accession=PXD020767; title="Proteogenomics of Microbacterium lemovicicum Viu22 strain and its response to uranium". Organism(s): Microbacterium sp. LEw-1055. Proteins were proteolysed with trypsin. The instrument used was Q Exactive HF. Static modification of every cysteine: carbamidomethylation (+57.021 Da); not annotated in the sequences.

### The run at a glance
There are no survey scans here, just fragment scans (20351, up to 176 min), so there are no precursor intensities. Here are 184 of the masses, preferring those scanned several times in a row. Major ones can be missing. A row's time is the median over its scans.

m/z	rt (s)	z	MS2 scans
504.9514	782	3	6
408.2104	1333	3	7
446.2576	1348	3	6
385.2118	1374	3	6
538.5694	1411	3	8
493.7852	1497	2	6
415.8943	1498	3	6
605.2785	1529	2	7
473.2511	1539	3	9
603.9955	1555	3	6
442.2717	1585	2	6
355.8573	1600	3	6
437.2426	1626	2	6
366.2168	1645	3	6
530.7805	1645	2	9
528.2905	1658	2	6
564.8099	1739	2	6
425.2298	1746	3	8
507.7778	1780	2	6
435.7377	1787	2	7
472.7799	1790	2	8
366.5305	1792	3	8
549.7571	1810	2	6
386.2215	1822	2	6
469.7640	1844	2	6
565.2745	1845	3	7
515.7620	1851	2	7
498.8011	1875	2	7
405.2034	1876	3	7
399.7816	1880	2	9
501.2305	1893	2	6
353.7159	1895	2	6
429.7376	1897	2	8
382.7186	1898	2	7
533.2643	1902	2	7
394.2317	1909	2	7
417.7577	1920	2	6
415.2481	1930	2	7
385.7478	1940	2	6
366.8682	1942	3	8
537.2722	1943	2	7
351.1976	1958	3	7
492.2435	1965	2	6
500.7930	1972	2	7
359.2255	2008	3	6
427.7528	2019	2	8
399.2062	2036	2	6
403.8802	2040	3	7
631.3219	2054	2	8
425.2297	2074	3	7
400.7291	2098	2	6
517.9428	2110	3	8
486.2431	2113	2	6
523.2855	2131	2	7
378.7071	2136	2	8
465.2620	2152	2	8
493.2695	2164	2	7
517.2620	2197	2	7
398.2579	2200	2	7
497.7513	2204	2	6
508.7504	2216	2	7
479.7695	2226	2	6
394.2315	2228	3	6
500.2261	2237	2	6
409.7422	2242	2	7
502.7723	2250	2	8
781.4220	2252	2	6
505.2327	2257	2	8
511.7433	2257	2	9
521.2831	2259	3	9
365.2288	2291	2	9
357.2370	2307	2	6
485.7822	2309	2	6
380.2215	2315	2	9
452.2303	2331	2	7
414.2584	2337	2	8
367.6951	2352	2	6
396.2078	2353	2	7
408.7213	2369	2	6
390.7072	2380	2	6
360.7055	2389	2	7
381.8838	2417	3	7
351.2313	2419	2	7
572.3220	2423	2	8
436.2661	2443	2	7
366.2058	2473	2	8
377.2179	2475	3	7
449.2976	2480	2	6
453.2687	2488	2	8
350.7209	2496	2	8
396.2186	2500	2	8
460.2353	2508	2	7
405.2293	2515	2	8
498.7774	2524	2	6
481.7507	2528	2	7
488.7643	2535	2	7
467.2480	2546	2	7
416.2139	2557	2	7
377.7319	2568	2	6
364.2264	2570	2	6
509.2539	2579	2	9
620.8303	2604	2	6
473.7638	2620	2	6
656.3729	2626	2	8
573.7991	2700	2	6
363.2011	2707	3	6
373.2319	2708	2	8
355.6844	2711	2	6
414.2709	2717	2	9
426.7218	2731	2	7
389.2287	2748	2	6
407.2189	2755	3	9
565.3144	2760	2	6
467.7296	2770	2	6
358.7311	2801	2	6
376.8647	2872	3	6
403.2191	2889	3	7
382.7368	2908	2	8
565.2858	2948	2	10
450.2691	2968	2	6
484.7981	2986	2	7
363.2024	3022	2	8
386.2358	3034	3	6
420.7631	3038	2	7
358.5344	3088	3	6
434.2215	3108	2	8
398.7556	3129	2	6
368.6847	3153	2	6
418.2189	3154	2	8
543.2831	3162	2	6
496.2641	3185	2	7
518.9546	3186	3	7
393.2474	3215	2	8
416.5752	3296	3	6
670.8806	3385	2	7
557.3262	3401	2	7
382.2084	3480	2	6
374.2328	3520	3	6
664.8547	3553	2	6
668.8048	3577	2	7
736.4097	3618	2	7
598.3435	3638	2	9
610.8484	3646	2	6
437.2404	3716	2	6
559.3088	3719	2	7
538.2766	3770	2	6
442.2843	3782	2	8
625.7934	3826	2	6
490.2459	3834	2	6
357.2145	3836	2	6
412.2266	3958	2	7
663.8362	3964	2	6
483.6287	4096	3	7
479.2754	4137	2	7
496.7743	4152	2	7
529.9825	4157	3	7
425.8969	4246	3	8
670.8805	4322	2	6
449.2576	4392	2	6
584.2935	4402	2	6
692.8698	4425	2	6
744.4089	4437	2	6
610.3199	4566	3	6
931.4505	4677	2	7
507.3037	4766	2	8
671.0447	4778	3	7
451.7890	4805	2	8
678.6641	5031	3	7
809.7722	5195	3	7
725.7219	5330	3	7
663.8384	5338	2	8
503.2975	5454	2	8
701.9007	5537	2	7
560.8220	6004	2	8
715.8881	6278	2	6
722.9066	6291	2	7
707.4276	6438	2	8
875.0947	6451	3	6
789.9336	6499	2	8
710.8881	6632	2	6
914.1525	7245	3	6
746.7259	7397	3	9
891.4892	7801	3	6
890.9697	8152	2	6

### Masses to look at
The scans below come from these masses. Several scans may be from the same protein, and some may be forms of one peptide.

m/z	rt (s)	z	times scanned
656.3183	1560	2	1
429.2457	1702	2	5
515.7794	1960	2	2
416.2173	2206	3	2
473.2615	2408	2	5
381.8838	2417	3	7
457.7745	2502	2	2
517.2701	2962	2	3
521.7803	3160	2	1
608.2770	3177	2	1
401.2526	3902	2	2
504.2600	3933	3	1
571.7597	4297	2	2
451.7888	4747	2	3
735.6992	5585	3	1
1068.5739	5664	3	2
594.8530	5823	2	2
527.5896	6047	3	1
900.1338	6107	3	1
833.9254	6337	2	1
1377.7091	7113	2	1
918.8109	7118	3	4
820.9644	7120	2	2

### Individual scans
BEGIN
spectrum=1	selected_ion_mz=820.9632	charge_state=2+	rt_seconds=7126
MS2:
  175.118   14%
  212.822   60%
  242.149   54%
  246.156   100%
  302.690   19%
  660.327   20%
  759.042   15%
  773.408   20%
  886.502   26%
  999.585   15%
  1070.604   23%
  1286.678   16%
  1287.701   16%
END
Top hit: AAVLSEALLLADLDAR
Reliability: near certain, 99%
Marked peaks:
y2	246.156
b3	242.149
y8	886.502
y10	1070.604
y6	660.327
y7	773.408
y12	1286.678
y9	999.585
y1	175.118

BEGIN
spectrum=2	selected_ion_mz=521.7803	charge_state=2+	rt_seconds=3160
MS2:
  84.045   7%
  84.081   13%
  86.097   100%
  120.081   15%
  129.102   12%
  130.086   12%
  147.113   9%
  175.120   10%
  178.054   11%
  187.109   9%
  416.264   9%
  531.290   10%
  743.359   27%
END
Top hit: VSLPDDVAAR
Reliability: near certain, 99%
From: dCTP deaminase, dUMP-forming (dcd, A0A4Y3QMX4, Microbacterium testaceum)
Marked peaks:
imm(L/I)	86.097
y5	531.290
y1	175.120
b2	187.109
y4	416.264

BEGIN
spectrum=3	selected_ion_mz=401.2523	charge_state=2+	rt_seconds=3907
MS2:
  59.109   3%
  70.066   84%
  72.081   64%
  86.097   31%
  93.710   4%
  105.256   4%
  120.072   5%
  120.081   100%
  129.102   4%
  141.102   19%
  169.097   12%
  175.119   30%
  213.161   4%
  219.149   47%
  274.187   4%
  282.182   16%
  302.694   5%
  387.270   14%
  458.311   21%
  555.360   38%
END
Top hit: VFPALVR
Reliability: near certain, 99%
Marked peaks:
imm(F)	120.081
imm(P)	70.066
imm(V)	72.081
a2	219.149
y5	555.360
imm(L/I)	86.097
y1	175.119
y4	458.311
int(PA-CO)	141.102
int(PAL)	282.182
y3	387.270
int(PA)	169.097
int(LV)	213.161
y2	274.187

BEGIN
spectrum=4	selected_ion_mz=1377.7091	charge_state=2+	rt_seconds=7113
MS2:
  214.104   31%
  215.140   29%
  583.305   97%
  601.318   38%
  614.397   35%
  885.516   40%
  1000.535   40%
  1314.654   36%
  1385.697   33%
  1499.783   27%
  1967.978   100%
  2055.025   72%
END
Top hit: TLASEVVSPSGEVLAAAGDDVGDVLINR
Reliability: very likely, 90%
Marked peaks:
y20	1967.978
b6-H2O	583.305
y21	2055.025
y8	885.516
y9	1000.535
b6	601.318
y13	1314.654
y5	614.397
y14	1385.697
b2	215.140

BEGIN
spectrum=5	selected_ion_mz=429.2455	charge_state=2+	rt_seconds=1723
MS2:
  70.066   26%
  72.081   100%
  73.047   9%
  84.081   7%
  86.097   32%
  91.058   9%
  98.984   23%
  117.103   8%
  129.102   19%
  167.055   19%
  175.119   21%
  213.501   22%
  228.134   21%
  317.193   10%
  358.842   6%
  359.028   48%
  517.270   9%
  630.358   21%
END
Top hit: VQLAEAAR
Reliability: near certain, 99%
Marked peaks:
imm(V)	72.081
imm(L/I)	86.097
y1	175.119
y6	630.358
b2	228.134
y3	317.193
y5	517.270

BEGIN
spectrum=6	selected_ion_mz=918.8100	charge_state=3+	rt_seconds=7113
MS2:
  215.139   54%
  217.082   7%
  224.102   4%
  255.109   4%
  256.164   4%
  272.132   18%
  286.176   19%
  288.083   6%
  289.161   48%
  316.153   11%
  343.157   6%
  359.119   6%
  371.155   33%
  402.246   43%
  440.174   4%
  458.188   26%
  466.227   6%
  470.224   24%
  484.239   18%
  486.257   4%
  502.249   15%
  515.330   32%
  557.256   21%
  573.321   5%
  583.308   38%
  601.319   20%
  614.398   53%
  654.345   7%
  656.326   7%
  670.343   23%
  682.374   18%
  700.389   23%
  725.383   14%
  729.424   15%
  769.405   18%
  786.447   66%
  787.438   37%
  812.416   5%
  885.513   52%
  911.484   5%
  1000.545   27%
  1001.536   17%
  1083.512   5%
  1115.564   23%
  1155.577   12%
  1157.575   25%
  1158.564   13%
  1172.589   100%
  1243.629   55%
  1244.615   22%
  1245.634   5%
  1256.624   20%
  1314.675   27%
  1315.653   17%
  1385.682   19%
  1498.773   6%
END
The same neutral mass as scan 4, at another charge and at about the same time. Shared peaks include scan 4's b2, b6, y5, y8, y9 and y13.
Top hit: TLASEVVSPSGEVLAAAGDDVGDVLINR
Reliability: near certain, 99%
Marked peaks:
y11	1172.589
y7	786.447
y12	1243.629
b2	215.139
y5	614.398
y8	885.513
y2	289.161
y3	402.246
b6-H2O	583.308
int(PSGE)	371.155
y4	515.330
y9	1000.545
y13	1314.675
b12	1157.575
int(PSGEV)	470.224
b7	700.389
y10	1115.564
b6	601.319
b13	1256.624
b3	286.176
b8-H2O	769.405
b7-H2O	682.374
y2-NH3	272.132
b5-H2O	484.239
b5	502.249
y6	729.424
y11-NH3	1155.577
int(SEV)	316.153
int(SE)	217.082
int(AGDD)	359.119
y15	1498.773
int(GDD)	288.083
a6	573.321
int(LAA)	256.164

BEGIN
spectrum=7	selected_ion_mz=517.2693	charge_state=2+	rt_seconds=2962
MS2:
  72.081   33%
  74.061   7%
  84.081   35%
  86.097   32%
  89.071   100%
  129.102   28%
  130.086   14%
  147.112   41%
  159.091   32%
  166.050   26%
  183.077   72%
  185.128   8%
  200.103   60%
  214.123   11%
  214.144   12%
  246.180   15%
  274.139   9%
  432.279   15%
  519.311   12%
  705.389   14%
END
Top hit: AQEWSSVVK
Reliability: near certain, 99%
Marked peaks:
b2-NH3	183.077
b2	200.103
y1	147.112
imm(K-NH3)	84.081
imm(V)	72.081
imm(W)	159.091
y1-H2O	129.102
y2	246.180
y4	432.279
y6	705.389
y1-NH3	130.086
y5	519.311
int(SSV)	274.139

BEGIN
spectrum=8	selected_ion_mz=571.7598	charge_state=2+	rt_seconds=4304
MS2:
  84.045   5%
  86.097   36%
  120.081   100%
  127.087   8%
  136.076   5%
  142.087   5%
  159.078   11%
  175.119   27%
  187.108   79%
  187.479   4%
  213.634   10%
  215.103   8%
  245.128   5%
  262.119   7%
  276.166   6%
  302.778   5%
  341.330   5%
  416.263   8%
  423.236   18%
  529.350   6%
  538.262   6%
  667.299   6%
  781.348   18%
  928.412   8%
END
Top hit: DVFNEDFTR
Reliability: near certain, 99%
From: Ribonuclease E (NS220_00840, A0A147F1D5, Microbacterium testaceum)
Marked peaks:
imm(F)	120.081
a2	187.108
y1	175.119
y6	781.348
y3	423.236
b2	215.103
y7	928.412
int(FN)	262.119
y4	538.262
y2	276.166
y5	667.299
imm(E-H2O)	84.045

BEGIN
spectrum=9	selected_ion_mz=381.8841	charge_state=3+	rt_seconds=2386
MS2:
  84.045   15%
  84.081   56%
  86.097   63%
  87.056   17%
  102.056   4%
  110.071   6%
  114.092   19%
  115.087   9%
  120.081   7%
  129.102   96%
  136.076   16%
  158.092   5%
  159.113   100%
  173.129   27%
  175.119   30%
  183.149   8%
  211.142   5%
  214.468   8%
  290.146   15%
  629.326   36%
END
Top hit: unidentified

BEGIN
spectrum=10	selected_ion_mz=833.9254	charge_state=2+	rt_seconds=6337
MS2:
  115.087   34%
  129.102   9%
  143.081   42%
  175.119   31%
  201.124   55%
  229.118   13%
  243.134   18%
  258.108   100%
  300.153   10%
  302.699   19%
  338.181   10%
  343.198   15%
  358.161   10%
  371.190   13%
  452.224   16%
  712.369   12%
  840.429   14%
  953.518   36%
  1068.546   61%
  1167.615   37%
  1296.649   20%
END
Top hit: AADLEVDLQFINYR
Reliability: near certain, 99%
Marked peaks:
b3	258.108
y8	1068.546
int(DL-CO)	201.124
b2	143.081
y9	1167.615
y7	953.518
a2	115.087
y1	175.119
y10	1296.649
int(LE)	243.134
y3	452.224
a4	343.198
y6	840.429
int(DL)	229.118
b4	371.190
y5	712.369
int(DLE)	358.161
y2	338.181
int(ADL)	300.153

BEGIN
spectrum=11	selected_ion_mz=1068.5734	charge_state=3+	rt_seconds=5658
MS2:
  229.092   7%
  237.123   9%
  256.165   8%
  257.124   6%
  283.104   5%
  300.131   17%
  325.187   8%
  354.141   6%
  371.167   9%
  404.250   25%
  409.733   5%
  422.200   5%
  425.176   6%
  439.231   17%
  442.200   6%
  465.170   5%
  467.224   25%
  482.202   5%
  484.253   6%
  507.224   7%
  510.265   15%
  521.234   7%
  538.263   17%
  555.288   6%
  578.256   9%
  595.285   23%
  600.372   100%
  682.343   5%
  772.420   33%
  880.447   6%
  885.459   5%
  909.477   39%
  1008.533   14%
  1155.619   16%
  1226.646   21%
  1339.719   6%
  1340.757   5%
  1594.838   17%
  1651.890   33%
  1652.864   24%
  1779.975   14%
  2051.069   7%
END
Top hit: IAANNAGITALDEGLKGPSAIAFVHGDPVSVAK
Reliability: very likely, 90%
Marked peaks:
y6	600.372
y9	909.477
y8	772.420
y17	1651.890
b5-NH3	467.224
y4	404.250
b7-NH3	595.285
y12	1226.646
y16	1594.838
b6-NH3	538.263
int(ANN)	300.131
y11	1155.619
y18	1779.975
y10	1008.533
int(AANN)	371.167
b3	256.165
int(NN)	229.092
int(AAN)	257.124
b6	555.288
b5	484.253
y13	1339.719
b10-NH3	880.447

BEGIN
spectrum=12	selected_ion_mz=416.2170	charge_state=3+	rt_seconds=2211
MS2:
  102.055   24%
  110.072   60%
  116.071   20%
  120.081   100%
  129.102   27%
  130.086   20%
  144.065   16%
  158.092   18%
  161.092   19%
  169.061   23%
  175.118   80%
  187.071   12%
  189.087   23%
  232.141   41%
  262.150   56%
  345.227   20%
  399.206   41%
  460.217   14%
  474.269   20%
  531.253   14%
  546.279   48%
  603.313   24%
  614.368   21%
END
Top hit: TSDRAIEELGR
Reliability: near certain, 99%
Marked peaks:
y1	175.118
y2	232.141
imm(E)	102.055
y5	603.313
b2	189.087
y3	345.227
y4	474.269
a2	161.092
y1-NH3	158.092
b4	460.217
b5	531.253

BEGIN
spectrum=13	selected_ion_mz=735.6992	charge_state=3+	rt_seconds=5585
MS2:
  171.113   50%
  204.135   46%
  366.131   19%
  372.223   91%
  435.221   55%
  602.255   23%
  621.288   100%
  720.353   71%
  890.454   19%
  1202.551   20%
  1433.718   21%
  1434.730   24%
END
Top hit: GISYDVHPGEFLGIVGESGSGK
Reliability: very likely, 90%
Marked peaks:
y7	621.288
y8	720.353
y5	435.221
b2	171.113
y2	204.135
y15 13C	1434.730
y15	1433.718
b11	1202.551
y10	890.454
int(SYD)	366.131

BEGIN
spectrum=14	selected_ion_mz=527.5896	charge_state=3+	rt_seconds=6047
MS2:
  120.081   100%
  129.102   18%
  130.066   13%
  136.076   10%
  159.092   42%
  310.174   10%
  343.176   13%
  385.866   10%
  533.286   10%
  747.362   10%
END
Top hit: ADRFAWFTEFYK
Reliability: very likely, 90%
Marked peaks:
imm(F)	120.081
imm(W)	159.092
y1-H2O	129.102
b3	343.176
imm(Y)	136.076
b6	747.362
y2	310.174

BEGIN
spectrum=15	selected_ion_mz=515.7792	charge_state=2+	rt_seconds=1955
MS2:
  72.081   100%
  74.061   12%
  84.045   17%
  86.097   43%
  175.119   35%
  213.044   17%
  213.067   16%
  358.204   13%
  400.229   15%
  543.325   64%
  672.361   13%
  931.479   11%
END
Top hit: VSTAEPALSR
Reliability: very likely, 90%
Marked peaks:
imm(V)	72.081
y5	543.325
imm(L/I)	86.097
y1	175.119
imm(E-H2O)	84.045
y3-NH3	358.204
y6	672.361
imm(T)	74.061
y9	931.479

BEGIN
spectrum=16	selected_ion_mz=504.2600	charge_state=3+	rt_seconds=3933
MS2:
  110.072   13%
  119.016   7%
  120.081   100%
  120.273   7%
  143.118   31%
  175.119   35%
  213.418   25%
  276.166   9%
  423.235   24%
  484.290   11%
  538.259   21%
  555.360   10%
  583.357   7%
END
Against scan 8, the neutral mass is about 368.25 Da heavier. Recurring here: scan 8's y1, y2, y3 and y4. Moved by the same mass: scan 8's b2 to 583.357 (b5 here).
Top hit: IVRDVFNEDFTR
Reliability: near certain, 99%
From: Ribonuclease E (NS220_00840, A0A147F1D5, Microbacterium testaceum)
Marked peaks:
imm(F)	120.081
y1	175.119
y3	423.235
y4	538.259
b4	484.290
a5	555.360
y2	276.166
b5	583.357

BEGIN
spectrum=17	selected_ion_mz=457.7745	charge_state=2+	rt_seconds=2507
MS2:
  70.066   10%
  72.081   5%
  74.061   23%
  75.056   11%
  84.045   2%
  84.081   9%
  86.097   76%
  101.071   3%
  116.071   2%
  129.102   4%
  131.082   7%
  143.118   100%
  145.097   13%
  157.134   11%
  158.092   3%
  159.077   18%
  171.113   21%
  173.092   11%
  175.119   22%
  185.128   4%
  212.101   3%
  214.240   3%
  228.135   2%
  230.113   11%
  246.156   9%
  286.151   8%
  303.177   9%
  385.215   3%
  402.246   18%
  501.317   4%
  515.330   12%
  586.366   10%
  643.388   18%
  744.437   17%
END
Top hit: GITGAIVQR
Reliability: near certain, 99%
From: L-glutamate gamma-semialdehyde dehydrogenase (MLI01_22830, A0A4Y4B6J0, Microbacterium maritypicum)
Marked peaks:
a2	143.118
imm(L/I)	86.097
imm(T)	74.061
y1	175.119
b2	171.113
y3	402.246
y6	643.388
int(TG)	159.077
y7	744.437
y4	515.330
int(AI-CO)	157.134
int(TGA)	230.113
y5	586.366
y2	303.177
y2-NH3	286.151
int(TG-CO)	131.082
imm(V)	72.081
int(AI)	185.128
y1-NH3	158.092
int(TGA-H2O)	212.101
imm(Q)	101.071
y3-NH3	385.215
int(VQ)	228.135
imm(Q-NH3)	84.045

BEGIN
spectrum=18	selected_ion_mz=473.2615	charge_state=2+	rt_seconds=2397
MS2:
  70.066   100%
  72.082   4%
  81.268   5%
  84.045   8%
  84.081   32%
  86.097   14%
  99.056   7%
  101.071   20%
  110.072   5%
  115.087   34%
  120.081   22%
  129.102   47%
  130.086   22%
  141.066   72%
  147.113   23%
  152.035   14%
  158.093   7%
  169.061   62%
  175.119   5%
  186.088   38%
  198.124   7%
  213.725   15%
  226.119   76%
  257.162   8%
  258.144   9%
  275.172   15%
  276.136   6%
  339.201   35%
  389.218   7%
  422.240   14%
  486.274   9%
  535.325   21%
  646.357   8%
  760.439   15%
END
Top hit: ANPQLFQK
Reliability: near certain, 99%
Marked peaks:
imm(P)	70.066
int(PQ)	226.119
b2-NH3	169.061
y1-H2O	129.102
b2	186.088
int(PQL)	339.201
imm(K-NH3)	84.081
y1	147.113
imm(F)	120.081
y1-NH3	130.086
y4	535.325
imm(Q)	101.071
y6	760.439
y2	275.172
imm(L/I)	86.097
y3	422.240
y2-NH3	258.144
int(PQLF)	486.274
y5-NH3	646.357
imm(Q-NH3)	84.045
y2-H2O	257.162
int(QLF)	389.218
int(PQ-CO)	198.124
a2	158.093
int(FQ)	276.136

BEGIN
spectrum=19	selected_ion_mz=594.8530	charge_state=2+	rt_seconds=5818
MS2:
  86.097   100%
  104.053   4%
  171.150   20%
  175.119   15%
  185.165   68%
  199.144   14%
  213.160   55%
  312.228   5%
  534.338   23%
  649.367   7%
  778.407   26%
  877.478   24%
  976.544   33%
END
Top hit: IVVVEDFVLR
Reliability: near certain, 99%
Marked peaks:
imm(L/I)	86.097
a2	185.165
b2	213.160
y8	976.544
y6	778.407
y7	877.478
y4	534.338
int(VV-CO)	171.150
y1	175.119
int(VV)	199.144
y5	649.367
b3	312.228

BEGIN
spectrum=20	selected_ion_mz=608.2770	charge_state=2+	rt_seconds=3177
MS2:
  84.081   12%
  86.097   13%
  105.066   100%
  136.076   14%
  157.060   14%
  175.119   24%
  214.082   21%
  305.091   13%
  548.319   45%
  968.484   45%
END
Top hit: SCGAYEPYLR
Reliability: very likely, 90%
Marked peaks:
y8	968.484
y4	548.319
y1	175.119
imm(Y)	136.076
imm(L/I)	86.097
b3	305.091

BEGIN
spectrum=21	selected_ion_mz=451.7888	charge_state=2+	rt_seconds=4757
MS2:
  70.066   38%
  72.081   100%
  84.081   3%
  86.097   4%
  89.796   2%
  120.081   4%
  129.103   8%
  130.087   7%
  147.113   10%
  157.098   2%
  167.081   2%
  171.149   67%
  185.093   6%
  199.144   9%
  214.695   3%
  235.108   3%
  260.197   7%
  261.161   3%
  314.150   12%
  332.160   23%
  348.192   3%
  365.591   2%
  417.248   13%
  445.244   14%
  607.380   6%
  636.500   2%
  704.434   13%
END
Top hit: VVPSFLLK
Reliability: near certain, 98%
Marked peaks:
imm(V)	72.081
a2	171.149
imm(P)	70.066
int(PSF)	332.160
int(PSFL)	445.244
y6	704.434
int(PSF-H2O)	314.150
y1	147.113
b2	199.144
y1-H2O	129.103
y2	260.197
y1-NH3	130.087
y5	607.380
int(PS)	185.093
imm(L/I)	86.097
imm(F)	120.081
imm(K-NH3)	84.081
int(FL)	261.161
int(SF)	235.108
int(SFL)	348.192
int(PS-H2O)	167.081
int(PS-CO)	157.098

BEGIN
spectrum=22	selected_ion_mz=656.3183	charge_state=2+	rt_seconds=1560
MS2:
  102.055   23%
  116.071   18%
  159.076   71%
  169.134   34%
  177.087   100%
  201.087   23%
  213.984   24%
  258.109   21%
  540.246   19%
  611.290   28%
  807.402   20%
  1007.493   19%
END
Top hit: GPRNDAPVAEGASA
Reliability: very likely, 90%
Marked peaks:
y2	177.087
y2-H2O	159.076
b6	611.290
imm(E)	102.055
int(AE)	201.087
int(AEG)	258.109
b8	807.402
b10	1007.493
b5	540.246

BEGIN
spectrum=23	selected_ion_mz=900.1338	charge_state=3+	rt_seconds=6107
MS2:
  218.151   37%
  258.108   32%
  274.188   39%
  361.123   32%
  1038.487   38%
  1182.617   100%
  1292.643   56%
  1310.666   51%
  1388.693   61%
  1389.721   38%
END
Top hit: WREQLAAVLDQPPYEEVTAVEVR
Reliability: toss-up, 60%
Marked peaks:
b10	1182.617
y12	1388.693
b11	1310.666
y2	274.188
b12-H2O	1389.721
int(EQ)	258.108

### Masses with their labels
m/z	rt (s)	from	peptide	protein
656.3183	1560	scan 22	GPRNDAPVAEGASA	-
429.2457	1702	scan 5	VQLAEAAR	-
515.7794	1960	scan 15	VSTAEPALSR	-
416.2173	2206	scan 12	TSDRAIEELGR	-
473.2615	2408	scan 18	ANPQLFQK	-
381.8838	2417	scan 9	unknown	-
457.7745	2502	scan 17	GITGAIVQR	L-glutamate gamma-semialdehyde dehydrogenase (A0A4Y4B6J0)
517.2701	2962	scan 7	AQEWSSVVK	-
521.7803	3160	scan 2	VSLPDDVAAR	dcd
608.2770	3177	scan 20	SCGAYEPYLR	-
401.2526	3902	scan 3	VFPALVR	-
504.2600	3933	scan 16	IVRDVFNEDFTR	Ribonuclease E (A0A147F1D5)
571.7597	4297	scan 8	DVFNEDFTR	Ribonuclease E (A0A147F1D5)
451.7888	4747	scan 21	VVPSFLLK	-
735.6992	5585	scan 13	GISYDVHPGEFLGIVGESGSGK	-
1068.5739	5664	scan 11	IAANNAGITALDEGLKGPSAIAFVHGDPVSVAK	-
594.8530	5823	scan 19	IVVVEDFVLR	-
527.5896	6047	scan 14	ADRFAWFTEFYK	-
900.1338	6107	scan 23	WREQLAAVLDQPPYEEVTAVEVR (uncertain)	-
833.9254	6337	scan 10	AADLEVDLQFINYR	-
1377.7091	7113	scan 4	TLASEVVSPSGEVLAAAGDDVGDVLINR	-
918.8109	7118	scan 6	TLASEVVSPSGEVLAAAGDDVGDVLINR	-
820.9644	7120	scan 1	AAVLSEALLLADLDAR	-

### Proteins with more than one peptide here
- Scans 8 and 16: 2 peptides of Ribonuclease E (NS220_00840, A0A147F1D5, Microbacterium testaceum). These scans cover residues 456-467 of its 828 residues.